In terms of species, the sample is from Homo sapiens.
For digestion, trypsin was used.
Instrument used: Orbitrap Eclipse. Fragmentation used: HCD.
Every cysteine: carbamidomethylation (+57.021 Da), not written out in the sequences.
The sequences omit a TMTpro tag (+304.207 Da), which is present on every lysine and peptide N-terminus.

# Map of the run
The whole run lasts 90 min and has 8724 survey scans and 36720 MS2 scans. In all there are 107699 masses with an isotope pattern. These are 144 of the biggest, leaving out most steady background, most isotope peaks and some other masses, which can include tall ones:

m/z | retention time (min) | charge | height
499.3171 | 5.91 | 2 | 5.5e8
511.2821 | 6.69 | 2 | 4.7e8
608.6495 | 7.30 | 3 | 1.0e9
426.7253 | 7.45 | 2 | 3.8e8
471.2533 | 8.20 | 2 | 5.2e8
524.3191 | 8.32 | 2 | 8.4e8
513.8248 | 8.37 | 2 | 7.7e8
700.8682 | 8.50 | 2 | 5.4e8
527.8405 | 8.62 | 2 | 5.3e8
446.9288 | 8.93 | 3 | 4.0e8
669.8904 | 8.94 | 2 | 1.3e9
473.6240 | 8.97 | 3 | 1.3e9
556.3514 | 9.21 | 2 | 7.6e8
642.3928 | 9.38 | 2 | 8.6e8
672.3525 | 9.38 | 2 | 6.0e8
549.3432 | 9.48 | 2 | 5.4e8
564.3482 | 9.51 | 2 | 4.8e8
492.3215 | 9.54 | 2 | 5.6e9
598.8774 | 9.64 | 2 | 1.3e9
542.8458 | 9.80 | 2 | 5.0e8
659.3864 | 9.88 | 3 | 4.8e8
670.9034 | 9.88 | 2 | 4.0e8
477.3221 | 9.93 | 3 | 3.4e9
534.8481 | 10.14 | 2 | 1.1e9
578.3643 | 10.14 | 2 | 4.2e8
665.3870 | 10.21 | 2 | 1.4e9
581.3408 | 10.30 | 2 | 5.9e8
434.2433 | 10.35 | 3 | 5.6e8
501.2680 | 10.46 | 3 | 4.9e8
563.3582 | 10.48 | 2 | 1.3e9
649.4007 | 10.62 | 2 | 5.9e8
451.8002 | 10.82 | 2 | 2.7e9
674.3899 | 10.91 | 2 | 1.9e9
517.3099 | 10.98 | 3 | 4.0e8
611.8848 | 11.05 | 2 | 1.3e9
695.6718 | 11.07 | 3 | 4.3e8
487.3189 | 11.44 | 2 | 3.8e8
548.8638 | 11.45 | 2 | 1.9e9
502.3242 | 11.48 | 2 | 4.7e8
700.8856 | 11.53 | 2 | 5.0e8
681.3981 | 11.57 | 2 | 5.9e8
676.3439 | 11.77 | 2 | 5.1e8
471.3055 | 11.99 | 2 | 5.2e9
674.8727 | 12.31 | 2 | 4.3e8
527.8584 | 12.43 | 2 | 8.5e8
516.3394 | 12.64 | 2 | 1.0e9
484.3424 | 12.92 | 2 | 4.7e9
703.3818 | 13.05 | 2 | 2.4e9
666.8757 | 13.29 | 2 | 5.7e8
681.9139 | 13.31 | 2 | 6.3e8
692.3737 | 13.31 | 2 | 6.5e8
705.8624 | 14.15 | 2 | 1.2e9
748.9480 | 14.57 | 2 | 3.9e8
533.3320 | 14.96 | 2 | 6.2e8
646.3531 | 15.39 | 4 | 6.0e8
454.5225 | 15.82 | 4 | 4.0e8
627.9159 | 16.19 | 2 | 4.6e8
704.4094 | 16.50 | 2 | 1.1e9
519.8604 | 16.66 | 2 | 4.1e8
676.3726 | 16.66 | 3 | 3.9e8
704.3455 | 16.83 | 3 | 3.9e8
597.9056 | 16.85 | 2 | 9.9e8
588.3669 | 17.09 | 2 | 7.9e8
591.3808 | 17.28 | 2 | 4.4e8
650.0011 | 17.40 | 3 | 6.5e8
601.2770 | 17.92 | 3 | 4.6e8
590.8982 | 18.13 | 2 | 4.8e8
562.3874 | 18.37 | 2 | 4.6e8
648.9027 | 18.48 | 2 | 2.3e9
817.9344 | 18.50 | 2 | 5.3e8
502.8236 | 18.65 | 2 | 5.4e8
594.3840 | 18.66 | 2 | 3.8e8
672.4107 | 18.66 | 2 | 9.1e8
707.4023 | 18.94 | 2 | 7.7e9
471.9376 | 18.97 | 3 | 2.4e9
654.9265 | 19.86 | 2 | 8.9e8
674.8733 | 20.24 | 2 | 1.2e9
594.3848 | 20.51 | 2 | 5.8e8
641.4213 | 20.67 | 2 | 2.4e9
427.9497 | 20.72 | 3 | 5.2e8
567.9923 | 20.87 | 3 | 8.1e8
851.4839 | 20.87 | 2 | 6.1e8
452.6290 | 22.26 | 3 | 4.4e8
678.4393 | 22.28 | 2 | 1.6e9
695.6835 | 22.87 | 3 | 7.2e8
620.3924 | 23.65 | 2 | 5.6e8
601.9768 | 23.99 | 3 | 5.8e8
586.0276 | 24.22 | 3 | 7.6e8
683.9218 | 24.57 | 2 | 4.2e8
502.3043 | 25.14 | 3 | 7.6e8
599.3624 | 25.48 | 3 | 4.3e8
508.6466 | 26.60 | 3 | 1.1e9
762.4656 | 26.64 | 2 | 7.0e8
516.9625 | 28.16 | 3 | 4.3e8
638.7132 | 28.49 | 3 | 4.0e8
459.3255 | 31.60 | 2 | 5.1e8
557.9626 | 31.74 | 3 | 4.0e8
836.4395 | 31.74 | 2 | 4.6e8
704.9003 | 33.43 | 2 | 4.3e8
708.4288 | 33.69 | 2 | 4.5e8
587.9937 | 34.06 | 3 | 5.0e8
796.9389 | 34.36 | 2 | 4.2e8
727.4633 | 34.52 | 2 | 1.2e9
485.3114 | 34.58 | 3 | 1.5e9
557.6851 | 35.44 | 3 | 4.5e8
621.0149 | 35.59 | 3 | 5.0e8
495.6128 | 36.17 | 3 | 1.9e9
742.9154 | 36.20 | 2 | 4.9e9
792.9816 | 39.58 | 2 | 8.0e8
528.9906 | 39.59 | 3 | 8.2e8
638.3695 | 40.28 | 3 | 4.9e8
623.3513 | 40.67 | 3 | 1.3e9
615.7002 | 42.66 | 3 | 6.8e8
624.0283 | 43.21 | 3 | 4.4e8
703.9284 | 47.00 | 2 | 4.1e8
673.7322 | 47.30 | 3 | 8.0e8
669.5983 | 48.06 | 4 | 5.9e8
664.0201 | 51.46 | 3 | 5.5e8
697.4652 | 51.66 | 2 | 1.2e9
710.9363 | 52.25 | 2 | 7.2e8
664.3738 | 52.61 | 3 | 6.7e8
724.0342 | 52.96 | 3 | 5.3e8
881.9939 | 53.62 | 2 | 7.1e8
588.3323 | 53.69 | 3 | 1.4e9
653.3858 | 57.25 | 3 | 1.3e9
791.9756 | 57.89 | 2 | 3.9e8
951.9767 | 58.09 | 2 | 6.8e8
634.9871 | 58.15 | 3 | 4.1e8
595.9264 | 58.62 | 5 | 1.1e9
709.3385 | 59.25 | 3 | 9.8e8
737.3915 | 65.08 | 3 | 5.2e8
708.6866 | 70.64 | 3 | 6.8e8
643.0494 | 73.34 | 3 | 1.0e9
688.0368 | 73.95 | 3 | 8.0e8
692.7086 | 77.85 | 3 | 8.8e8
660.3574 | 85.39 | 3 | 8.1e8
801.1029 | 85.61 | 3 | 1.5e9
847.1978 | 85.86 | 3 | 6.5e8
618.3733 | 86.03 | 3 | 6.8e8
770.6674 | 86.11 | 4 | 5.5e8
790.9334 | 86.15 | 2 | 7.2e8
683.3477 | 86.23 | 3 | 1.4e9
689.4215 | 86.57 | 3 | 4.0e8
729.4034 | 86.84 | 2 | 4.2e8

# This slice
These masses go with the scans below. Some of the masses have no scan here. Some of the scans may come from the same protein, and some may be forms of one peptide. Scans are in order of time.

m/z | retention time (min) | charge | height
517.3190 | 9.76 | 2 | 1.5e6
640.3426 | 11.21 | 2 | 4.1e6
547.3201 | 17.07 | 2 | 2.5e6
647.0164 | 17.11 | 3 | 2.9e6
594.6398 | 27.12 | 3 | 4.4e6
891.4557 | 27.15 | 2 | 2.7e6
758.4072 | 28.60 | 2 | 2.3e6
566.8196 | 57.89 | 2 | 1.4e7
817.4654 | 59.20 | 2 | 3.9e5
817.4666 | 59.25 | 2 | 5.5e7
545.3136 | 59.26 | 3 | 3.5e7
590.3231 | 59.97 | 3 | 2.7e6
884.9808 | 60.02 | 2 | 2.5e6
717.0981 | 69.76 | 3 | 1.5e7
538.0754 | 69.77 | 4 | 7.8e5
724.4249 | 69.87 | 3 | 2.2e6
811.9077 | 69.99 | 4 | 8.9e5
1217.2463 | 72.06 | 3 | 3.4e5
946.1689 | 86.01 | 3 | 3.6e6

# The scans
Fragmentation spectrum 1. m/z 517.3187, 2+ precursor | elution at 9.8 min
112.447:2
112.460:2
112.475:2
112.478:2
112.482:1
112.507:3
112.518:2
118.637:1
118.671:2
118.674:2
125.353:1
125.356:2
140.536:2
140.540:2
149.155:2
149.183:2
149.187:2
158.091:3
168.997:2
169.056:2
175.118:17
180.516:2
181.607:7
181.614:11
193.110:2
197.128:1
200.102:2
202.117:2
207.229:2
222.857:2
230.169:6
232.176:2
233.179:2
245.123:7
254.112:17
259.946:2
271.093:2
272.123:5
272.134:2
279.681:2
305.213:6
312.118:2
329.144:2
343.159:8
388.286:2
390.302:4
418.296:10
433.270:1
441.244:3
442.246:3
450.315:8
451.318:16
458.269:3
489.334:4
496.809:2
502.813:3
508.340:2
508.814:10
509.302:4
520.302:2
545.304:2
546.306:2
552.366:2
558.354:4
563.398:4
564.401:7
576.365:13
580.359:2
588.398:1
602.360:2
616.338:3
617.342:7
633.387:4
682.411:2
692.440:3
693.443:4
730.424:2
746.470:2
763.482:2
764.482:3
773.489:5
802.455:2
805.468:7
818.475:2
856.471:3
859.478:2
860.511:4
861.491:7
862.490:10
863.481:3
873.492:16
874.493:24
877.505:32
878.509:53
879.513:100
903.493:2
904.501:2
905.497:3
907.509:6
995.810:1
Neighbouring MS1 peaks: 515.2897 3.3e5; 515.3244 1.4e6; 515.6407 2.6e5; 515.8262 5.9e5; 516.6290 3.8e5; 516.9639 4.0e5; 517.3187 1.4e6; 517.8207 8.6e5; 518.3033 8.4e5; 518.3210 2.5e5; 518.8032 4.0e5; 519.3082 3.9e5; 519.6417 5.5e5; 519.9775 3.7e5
Fragment assignments: 175.118 y_1, 458.269 y_4, 545.304 y_5, 616.338 y_6, 418.296 b_1, 489.334 b_2, 576.365 b_3, 158.091 y_1-NH3, 245.123 y_2-NH3, 441.244 y_4-NH3, 558.354 b_3-H2O, 390.302 a_1, 305.213 whole tag
Candidate sequences:
#1 IASPVSR 80%
From: DNA polymerase alpha catalytic subunit (POLA1, P09884), if the peptide is right

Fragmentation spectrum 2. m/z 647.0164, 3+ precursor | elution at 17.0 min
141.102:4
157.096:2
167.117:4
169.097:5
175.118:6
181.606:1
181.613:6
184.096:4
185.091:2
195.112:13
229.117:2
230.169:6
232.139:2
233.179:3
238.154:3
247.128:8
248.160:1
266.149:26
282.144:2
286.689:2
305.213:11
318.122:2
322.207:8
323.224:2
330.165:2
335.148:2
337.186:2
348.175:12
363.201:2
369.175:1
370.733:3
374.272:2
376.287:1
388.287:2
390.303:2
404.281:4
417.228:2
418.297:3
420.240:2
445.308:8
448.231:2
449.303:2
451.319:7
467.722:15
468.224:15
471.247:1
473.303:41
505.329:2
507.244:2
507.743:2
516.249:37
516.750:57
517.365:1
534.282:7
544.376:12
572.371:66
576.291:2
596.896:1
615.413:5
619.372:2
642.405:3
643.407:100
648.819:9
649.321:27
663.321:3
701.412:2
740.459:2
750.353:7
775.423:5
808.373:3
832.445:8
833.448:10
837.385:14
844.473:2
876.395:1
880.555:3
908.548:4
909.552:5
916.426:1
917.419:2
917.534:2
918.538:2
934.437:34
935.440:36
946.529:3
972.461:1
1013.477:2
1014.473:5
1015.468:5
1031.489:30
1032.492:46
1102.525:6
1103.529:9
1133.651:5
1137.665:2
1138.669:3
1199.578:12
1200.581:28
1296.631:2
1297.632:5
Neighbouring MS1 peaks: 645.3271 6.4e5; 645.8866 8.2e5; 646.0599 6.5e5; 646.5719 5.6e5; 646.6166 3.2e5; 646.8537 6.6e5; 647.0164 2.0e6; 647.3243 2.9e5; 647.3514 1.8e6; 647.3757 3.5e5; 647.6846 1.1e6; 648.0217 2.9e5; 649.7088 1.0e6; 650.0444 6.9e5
Fragment assignments: 175.118 y_1, 335.148 y_2, 448.231 y_3, 576.291 y_4, 663.321 y_5, 750.353 y_6, 837.385 y_7, 934.437 y_8, 467.722 y_8++, 1031.489 y_9, 516.249 y_9++, 1102.525 y_10, 1199.578 y_11, 1296.631 y_12, 648.819 y_12++, 473.303 b_2, 572.371 b_3, 643.407 b_4, 740.459 b_5, 908.548 b_7, 318.122 y_2-NH3, 916.426 y_8-H2O, 917.419 y_8-NH3, 1013.477 y_9-H2O, 1014.473 y_9-NH3, 507.244 y_9-H2O++, 374.272 a_1, 445.308 a_2, 544.376 a_3, 615.413 a_4, 880.555 a_7, 141.102 int. AP-CO, 157.096 int. PS-CO, 167.117 int. PP-CO, 169.097 int. AP, 185.091 int. PS, 195.112 int. PP, 266.149 int. APP, 282.144 int. PPS, 337.186 int. APPA, 363.201 int. PPAP, 369.175 int. PPSS, 305.213 whole tag, 468.224 y_8++ M+1, 935.440 y_8 M+1, 1015.468 y_9-NH3 M+1
Candidate sequences:
#1 PAVAPPAPPSSSQLCR 99%
From: Zinc finger CCCH domain-containing protein 14 (ZC3H14, Q6PJT7)

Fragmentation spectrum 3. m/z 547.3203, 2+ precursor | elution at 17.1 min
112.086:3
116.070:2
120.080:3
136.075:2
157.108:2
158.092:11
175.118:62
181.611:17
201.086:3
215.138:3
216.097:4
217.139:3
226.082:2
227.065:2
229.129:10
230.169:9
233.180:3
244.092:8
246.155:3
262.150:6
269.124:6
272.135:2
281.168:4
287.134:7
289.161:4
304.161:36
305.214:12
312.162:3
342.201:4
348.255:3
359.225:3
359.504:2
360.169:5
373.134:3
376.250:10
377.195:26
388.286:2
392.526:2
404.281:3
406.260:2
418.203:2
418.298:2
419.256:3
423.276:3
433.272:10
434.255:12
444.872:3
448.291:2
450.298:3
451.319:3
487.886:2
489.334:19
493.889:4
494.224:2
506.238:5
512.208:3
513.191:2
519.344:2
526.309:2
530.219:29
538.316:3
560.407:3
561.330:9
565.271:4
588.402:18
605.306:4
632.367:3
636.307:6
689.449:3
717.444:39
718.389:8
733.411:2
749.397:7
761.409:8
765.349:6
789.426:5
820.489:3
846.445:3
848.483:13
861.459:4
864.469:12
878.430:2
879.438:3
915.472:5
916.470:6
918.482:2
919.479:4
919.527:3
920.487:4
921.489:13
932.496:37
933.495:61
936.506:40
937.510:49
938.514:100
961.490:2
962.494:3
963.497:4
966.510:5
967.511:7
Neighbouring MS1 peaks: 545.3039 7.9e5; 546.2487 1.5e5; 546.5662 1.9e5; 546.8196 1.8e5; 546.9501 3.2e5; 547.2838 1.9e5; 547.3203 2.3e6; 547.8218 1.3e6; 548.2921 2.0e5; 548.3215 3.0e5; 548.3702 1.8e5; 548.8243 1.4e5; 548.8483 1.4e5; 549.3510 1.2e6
Fragment assignments: 175.118 y_1, 246.155 y_2, 377.195 y_3, 506.238 y_4, 605.306 y_5, 718.389 y_6, 376.250 b_1, 489.334 b_2, 588.402 b_3, 717.444 b_4, 848.483 b_5, 919.527 b_6, 157.108 y_1-H2O, 158.092 y_1-NH3, 229.129 y_2-NH3, 360.169 y_3-NH3, 348.255 a_1, 560.407 a_3, 689.449 a_4, 820.489 a_5, 538.316 precursor-H2O++, 342.201 int. LVE, 112.086 imm R-NH3, 305.214 whole tag
Candidate sequences:
#1 ALVEMAR 99%
From: Interferon regulatory factor 3 (IRF3, Q14653)
Probable second peptide in the scan: QQAELEAFENR/3 at m/z 546.95, with 289.161 y_2, 418.203 y_3, 561.330 b_2, 565.271 y_4, 632.367 b_3, 636.307 y_5, 761.409 b_4, 765.349 y_6, 878.430 y_7

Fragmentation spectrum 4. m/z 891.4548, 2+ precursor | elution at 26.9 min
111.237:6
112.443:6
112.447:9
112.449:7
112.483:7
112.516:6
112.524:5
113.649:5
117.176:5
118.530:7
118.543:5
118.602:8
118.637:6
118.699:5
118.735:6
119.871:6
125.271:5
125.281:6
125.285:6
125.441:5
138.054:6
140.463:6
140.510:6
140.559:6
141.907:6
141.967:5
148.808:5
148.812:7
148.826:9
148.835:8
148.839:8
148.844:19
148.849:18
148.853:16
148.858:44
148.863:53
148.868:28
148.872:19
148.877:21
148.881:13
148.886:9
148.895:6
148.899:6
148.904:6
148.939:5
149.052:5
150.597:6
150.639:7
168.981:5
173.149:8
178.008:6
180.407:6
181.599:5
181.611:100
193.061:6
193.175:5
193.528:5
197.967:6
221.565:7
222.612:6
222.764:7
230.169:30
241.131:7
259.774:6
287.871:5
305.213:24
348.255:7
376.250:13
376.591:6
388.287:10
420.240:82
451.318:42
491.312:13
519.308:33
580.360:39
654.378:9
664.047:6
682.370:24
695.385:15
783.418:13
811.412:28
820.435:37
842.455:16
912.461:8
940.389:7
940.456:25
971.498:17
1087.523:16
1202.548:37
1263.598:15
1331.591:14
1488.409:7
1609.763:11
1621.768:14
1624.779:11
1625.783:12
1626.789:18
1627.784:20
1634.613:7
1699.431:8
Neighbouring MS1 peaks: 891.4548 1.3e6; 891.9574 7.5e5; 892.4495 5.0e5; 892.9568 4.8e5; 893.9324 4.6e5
Fragment assignments: 451.318 y_1, 580.360 y_2, 695.385 y_3, 842.455 y_4, 971.498 y_5, 1263.598 y_7, 420.240 b_1, 519.308 b_2, 682.370 b_3, 811.412 b_4, 940.456 b_5, 1087.523 b_6, 1202.548 b_7, 1331.591 b_8, 491.312 a_2, 654.378 a_3, 783.418 a_4, 912.461 a_5, 305.213 whole tag
Candidate sequences:
#1 DVYEEFDEK 99%
From: DNA polymerase alpha catalytic subunit (POLA1, P09884)

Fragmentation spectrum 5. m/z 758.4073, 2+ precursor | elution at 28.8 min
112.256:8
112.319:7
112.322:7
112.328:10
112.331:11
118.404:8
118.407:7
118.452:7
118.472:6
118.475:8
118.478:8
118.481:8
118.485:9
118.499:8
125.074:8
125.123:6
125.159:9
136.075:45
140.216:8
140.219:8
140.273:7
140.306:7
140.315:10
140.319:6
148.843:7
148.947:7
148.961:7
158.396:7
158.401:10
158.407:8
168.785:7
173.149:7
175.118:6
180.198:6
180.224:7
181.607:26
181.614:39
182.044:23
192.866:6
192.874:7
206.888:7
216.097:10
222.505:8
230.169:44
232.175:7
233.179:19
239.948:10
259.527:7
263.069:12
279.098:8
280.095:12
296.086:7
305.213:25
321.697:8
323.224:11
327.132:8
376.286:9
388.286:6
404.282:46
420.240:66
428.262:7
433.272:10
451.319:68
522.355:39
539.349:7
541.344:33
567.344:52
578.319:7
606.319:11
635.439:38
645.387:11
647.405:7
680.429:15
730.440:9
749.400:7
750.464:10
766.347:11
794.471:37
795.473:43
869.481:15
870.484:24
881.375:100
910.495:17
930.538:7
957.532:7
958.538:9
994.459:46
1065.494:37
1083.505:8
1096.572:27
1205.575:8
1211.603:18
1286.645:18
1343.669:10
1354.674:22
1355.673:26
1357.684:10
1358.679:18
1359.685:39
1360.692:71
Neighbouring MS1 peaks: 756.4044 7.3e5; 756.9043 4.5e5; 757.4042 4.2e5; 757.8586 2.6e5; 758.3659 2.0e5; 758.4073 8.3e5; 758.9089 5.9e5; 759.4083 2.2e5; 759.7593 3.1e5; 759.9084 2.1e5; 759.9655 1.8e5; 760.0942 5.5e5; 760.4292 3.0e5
Fragment assignments: 451.319 y_1, 522.355 y_2, 635.439 y_3, 750.464 y_4, 910.495 y_5, 1096.572 y_6, 420.240 b_1, 606.319 b_2, 766.347 b_3, 881.375 b_4, 994.459 b_5, 1065.494 b_6, 578.319 a_2, 749.400 precursor-H2O++, 305.213 whole tag
Candidate sequences:
#1 DWCDLAK 99%
From: DNA polymerase alpha catalytic subunit (POLA1, P09884)

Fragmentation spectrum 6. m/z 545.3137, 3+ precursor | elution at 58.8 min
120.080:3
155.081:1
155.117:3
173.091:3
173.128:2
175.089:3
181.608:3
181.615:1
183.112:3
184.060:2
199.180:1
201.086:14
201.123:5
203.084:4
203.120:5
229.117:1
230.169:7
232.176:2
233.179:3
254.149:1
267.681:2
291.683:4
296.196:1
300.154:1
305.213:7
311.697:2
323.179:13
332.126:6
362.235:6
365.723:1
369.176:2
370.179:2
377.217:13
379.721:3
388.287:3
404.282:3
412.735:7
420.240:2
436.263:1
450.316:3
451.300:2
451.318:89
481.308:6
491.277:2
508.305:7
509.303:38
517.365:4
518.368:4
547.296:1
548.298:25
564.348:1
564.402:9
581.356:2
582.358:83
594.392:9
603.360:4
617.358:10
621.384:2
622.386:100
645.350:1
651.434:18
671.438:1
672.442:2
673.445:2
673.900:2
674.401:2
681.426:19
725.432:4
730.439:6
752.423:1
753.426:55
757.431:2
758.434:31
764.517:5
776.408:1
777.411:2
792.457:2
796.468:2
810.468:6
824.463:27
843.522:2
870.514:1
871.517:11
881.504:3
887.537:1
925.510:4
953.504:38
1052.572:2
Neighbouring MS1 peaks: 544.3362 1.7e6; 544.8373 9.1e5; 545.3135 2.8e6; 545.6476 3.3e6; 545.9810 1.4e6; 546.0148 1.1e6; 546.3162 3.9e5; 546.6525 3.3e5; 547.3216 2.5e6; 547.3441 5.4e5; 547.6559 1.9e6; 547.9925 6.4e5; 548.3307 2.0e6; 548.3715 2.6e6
Fragment assignments: 451.318 y_1, 582.358 y_2, 291.683 y_2++, 681.426 y_3, 810.468 y_4, 881.504 y_5, 362.235 b_1, 509.303 b_2, 622.386 b_3, 753.426 b_4, 824.463 b_5, 953.504 b_6, 1052.572 b_7, 564.348 y_2-H2O, 792.457 y_4-H2O, 481.308 a_2, 594.392 a_3, 725.432 a_4, 796.468 a_5, 925.510 a_6, 173.091 int. AE-CO, 175.089 int. MA-CO, 201.086 int. AE, 201.123 int. EV-CO, 203.084 int. MA, 229.117 int. EV, 300.154 int. AEV, 332.126 int. MAE, 120.080 imm F, 305.213 whole tag
Candidate sequences:
#1 GFIMAEVMK 99%
From: Obg-like ATPase 1 (OLA1, Q9NTK5)

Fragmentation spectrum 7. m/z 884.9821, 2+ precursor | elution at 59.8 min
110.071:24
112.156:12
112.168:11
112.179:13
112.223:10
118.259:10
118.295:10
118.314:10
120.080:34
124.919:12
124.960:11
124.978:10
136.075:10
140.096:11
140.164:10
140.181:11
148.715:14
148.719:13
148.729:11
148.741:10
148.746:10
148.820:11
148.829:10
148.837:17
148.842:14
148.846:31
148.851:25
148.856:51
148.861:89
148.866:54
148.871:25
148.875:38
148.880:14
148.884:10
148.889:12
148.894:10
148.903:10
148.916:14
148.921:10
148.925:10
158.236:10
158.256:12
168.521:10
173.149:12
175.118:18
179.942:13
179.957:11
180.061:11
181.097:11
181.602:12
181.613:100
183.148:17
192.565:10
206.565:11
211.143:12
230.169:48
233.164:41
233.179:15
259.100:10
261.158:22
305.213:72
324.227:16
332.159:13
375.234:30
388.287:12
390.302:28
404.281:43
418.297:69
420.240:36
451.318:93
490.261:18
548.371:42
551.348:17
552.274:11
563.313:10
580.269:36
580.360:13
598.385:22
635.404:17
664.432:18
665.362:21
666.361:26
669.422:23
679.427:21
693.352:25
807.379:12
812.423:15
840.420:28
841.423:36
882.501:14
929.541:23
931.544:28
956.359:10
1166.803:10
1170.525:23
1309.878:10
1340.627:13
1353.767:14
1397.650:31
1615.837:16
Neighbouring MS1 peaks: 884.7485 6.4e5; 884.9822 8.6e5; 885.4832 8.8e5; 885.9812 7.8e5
Fragment assignments: 451.318 y_1, 598.385 y_2, 669.422 y_3, 929.541 y_5, 420.240 b_1, 580.269 b_2, 693.352 b_3, 840.420 b_4, 552.274 a_2, 665.362 a_3, 812.423 a_4, 120.080 imm F, 136.075 imm Y, 305.213 whole tag
Candidate sequences:
#1 DCIFPYAFK 99%
From: DNA polymerase alpha catalytic subunit (POLA1, P09884)

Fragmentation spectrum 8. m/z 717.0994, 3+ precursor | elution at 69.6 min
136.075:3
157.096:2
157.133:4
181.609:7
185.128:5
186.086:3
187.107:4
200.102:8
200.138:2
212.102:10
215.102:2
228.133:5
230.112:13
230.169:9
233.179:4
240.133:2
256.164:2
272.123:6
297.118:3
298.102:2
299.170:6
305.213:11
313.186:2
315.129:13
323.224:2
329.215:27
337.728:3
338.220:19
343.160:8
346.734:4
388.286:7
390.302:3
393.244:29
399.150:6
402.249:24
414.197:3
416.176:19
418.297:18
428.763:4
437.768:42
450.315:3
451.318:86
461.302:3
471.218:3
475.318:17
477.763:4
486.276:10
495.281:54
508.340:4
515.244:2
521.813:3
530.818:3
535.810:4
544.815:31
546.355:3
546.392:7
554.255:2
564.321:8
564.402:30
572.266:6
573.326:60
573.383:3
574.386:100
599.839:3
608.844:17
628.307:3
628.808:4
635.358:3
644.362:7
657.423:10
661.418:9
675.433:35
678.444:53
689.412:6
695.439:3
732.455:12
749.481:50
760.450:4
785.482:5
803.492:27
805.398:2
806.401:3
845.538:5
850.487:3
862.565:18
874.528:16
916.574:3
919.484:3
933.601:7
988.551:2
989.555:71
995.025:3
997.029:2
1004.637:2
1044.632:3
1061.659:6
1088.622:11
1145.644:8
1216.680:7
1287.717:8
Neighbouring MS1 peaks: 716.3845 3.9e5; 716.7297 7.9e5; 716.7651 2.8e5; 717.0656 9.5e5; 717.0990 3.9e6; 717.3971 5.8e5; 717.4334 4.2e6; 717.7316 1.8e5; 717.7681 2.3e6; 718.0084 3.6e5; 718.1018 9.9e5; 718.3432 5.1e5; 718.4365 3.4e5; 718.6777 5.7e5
Fragment assignments: 451.318 y_1, 564.402 y_2, 678.444 y_3, 749.481 y_4, 862.565 y_5, 933.601 y_6, 1004.637 y_7, 1061.659 y_8, 418.297 b_1, 475.318 b_2, 574.386 b_3, 675.433 b_4, 803.492 b_5, 874.528 b_6, 989.555 b_7, 1088.622 b_8, 1145.644 b_9, 1216.680 b_10, 1287.717 b_11, 661.418 y_3-NH3, 732.455 y_4-NH3, 845.538 y_5-NH3, 916.574 y_6-NH3, 1044.632 y_8-NH3, 657.423 b_4-H2O, 785.482 b_5-H2O, 390.302 a_1, 546.392 a_3, 157.096 int. GV, 157.133 int. AL-CO, 185.128 int. AL, 186.086 int. AN, 187.107 int. DV-CO, 200.102 int. QA, 200.138 int. NL-CO, 212.102 int. TQ-H2O, 215.102 int. DV, 228.133 int. NL, 230.112 int. TQ, 256.164 int. AAL, 272.123 int. DVG, 299.170 int. LAN, 313.186 int. GAAL, 315.129 int. QAD, 343.160 int. ADVG, 414.197 int. QADV, 416.176 int. TQAD, 305.213 whole tag
Candidate sequences:
#1 LGVTQADVGAALANLK 99%
From: POU domain, class 4, transcription factor 3 (POU4F3, Q15319)

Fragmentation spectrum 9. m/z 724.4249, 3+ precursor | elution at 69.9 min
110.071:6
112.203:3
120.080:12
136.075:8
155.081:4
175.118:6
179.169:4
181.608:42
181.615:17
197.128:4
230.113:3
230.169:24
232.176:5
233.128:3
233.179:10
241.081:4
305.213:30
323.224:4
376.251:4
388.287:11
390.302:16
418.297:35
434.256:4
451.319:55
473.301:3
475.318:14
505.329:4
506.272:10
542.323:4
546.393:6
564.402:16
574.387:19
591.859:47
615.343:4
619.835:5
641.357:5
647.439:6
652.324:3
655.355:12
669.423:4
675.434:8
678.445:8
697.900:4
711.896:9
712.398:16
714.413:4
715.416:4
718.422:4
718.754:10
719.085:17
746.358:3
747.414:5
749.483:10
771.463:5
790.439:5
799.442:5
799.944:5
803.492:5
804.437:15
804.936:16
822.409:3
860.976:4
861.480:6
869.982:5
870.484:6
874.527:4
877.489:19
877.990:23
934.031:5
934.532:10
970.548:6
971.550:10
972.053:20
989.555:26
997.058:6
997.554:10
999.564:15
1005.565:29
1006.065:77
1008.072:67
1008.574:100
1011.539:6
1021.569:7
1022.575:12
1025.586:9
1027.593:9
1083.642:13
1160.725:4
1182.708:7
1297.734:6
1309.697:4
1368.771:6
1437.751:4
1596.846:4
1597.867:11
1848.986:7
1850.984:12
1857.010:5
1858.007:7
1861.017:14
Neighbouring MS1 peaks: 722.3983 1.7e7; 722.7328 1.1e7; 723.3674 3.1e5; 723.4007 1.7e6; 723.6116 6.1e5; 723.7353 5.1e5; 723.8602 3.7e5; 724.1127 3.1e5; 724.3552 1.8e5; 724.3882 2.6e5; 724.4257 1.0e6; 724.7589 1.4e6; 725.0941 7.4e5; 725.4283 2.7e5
Fragment assignments: none made
Candidate sequences: none found

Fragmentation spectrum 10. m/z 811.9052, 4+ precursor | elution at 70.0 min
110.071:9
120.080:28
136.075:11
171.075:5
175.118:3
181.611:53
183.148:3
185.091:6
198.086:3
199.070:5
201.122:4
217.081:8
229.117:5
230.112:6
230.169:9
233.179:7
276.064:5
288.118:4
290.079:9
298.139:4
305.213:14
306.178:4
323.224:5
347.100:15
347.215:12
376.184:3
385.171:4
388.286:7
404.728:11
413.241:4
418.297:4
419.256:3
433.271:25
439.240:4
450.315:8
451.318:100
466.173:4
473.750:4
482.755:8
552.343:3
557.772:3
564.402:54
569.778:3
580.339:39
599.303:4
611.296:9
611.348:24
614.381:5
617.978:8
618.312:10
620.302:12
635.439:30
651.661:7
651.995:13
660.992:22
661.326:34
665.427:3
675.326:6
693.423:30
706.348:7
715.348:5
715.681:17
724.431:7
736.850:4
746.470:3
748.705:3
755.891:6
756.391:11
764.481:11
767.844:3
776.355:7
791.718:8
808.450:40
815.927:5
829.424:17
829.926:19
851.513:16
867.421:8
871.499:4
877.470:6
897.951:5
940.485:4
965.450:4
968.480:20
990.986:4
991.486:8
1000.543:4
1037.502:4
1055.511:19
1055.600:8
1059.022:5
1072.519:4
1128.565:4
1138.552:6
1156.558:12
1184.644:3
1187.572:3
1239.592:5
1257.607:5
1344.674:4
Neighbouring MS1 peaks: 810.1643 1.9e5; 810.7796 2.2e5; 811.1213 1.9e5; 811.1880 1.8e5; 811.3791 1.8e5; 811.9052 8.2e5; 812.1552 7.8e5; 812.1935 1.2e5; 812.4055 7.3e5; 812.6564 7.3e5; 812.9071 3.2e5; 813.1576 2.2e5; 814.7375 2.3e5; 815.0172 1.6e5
Fragment assignments: 451.318 y_1, 564.402 y_2, 635.439 y_3, 764.481 y_4, 851.513 y_5, 1055.600 y_7, 1184.644 y_8, 1344.674 y_9, 433.271 b_1, 580.339 b_2, 693.423 b_3, 808.450 b_4, 968.480 b_5, 1055.511 b_6, 1156.558 b_7, 1257.607 b_8, 746.470 y_4-H2O, 1037.502 b_6-H2O, 1138.552 b_7-H2O, 1239.592 b_8-H2O, 552.343 a_2, 665.427 a_3, 940.485 a_5, 1128.565 a_7, 199.070 int. SE-H2O, 201.122 int. LS, 217.081 int. SE, 229.117 int. LD, 230.112 int. TQ, 276.064 int. DC, 288.118 int. SEA, 290.079 int. CE, 347.100 int. CEG, 376.184 int. FLD, 120.080 imm F, 305.213 whole tag
Candidate sequences:
#1 QFLDCSTTQSDLSLCEGFSEALK 99%
From: Coiled-coil-helix-coiled-coil-helix domain-containing protein 10, mitochondrial (CHCHD10, Q8WYQ3)

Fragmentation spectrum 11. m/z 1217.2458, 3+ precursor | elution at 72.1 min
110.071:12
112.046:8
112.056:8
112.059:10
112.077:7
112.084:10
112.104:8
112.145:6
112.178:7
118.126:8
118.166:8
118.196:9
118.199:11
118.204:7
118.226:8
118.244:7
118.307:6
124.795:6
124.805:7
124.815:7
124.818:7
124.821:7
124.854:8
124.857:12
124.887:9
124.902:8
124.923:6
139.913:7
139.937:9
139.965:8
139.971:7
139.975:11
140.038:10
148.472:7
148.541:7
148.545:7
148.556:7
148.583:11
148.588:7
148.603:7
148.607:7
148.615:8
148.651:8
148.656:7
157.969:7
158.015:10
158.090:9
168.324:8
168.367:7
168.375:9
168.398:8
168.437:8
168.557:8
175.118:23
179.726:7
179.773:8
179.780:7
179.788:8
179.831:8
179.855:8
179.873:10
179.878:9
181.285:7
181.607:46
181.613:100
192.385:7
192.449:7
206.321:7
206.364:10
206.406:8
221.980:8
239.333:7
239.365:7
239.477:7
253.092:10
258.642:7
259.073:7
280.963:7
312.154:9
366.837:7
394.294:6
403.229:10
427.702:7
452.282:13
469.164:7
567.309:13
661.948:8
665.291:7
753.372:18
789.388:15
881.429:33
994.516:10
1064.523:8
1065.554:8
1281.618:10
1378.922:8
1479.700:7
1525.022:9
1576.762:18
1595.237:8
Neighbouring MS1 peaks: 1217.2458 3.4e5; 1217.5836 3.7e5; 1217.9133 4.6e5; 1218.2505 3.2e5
Fragment assignments: 175.118 y_1, 403.229 y_3, 789.388 y_6, 1479.700 y_12, 1576.762 y_13, 452.282 b_1, 567.309 b_2, 753.372 b_4, 881.429 b_5, 994.516 b_6, 1065.554 b_7, 1281.618 b_9, 158.090 y_1-NH3, 110.071 imm H
Candidate sequences:
#1 FDGEQLATDPVDHTDQPEFATELAWEIDR 90%
From: Centrosomal protein of 120 kDa (CEP120, Q8N960)

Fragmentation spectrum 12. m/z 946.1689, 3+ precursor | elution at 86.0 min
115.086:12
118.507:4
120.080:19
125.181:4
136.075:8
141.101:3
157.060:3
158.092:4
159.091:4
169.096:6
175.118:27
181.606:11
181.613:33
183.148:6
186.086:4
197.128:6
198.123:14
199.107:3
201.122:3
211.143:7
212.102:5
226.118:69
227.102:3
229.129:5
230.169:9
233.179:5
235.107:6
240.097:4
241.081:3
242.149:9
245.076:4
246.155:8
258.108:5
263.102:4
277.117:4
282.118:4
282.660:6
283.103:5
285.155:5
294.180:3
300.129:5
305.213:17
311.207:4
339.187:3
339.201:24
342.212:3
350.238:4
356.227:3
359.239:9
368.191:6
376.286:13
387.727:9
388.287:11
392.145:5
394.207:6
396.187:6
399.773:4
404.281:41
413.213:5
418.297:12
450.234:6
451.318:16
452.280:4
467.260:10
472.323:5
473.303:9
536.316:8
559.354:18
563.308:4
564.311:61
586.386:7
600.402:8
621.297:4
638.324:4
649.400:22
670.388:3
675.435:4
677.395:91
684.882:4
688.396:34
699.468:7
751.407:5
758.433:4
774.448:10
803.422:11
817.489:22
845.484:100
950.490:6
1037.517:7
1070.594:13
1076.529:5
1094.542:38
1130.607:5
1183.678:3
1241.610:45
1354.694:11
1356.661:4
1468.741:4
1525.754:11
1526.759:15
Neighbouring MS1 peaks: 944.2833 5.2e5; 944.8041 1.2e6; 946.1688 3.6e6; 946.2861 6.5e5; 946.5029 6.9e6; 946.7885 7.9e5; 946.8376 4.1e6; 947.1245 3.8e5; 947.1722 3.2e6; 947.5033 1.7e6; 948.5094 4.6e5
Fragment assignments: 175.118 y_1, 246.155 y_2, 359.239 y_3, 472.323 y_4, 559.354 y_5, 688.396 y_6, 803.422 y_7, 950.490 y_8, 1037.517 y_9, 1094.542 y_10, 1241.610 y_11, 1354.694 y_12, 1468.741 y_13, 1525.754 y_14, 404.281 b_1, 564.311 b_2, 677.395 b_3, 774.448 b_4, 845.484 b_5, 1070.594 b_7, 1183.678 b_8, 158.092 y_1-NH3, 229.129 y_2-NH3, 342.212 y_3-NH3, 670.388 y_6-H2O, 1076.529 y_10-H2O, 376.286 a_1, 536.316 a_2, 649.400 a_3, 817.489 a_5, 141.101 int. PA-CO, 169.096 int. PA, 183.148 int. LP-CO, 186.086 int. QG, 198.123 int. PQ-CO, 201.122 int. SL, 211.143 int. LP, 226.118 int. PQ, 235.107 int. SF, 242.149 int. QL, 245.076 int. DE, 263.102 int. FD, 285.155 int. GNI, 300.129 int. QGN, 339.201 int. PQL, 392.145 int. FDE, 394.207 int. PAPQ, 413.213 int. LQGN, 467.260 int. PQLQ, 638.324 int. PQLQGN, 120.080 imm F, 305.213 whole tag, 1526.759 y_14 M+1
Candidate sequences:
#1 VCLPAPQLQGNIFGSFDESLLAR 99%
From: POU domain, class 4, transcription factor 3 (POU4F3, Q15319)

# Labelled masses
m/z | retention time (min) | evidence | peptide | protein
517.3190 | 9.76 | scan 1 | IASPVSR (uncertain) | POLA1, if the peptide is right
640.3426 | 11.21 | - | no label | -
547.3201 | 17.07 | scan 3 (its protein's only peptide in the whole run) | ALVEMAR | IRF3 (rests on one peptide)
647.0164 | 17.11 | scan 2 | PAVAPPAPPSSSQLCR | ZC3H14
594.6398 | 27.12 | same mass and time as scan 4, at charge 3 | DVYEEFDEK | POLA1
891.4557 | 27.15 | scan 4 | DVYEEFDEK | POLA1
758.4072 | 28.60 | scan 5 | DWCDLAK | POLA1
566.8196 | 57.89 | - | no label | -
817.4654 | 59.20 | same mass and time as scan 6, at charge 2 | GFIMAEVMK | OLA1
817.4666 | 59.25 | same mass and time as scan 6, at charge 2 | GFIMAEVMK | OLA1
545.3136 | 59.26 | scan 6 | GFIMAEVMK | OLA1
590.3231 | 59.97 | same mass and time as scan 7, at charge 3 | DCIFPYAFK | POLA1
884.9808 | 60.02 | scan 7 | DCIFPYAFK | POLA1
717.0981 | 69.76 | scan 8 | LGVTQADVGAALANLK | POU4F3
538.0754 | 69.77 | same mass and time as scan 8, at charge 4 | LGVTQADVGAALANLK | POU4F3
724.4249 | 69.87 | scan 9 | no label | -
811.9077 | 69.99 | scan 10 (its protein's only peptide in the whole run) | QFLDCSTTQSDLSLCEGFSEALK | CHCHD10 (rests on one peptide)
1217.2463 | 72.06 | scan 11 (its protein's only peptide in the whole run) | FDGEQLATDPVDHTDQPEFATELAWEIDR | CEP120 (rests on one peptide)
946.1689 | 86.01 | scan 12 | VCLPAPQLQGNIFGSFDESLLAR | POU4F3

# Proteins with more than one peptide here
- Scans 4, 5 and 7: 3 peptides of DNA polymerase alpha catalytic subunit (POLA1, P09884). These scans cover residues 412-420, 591-599 and 1083-1089 of its 1462 residues. Scan 1 may belong here too.
- Scans 8 and 12: 2 peptides of POU domain, class 4, transcription factor 3 (POU4F3, Q15319). These scans cover residues 34-56 and 201-216 of its 338 residues.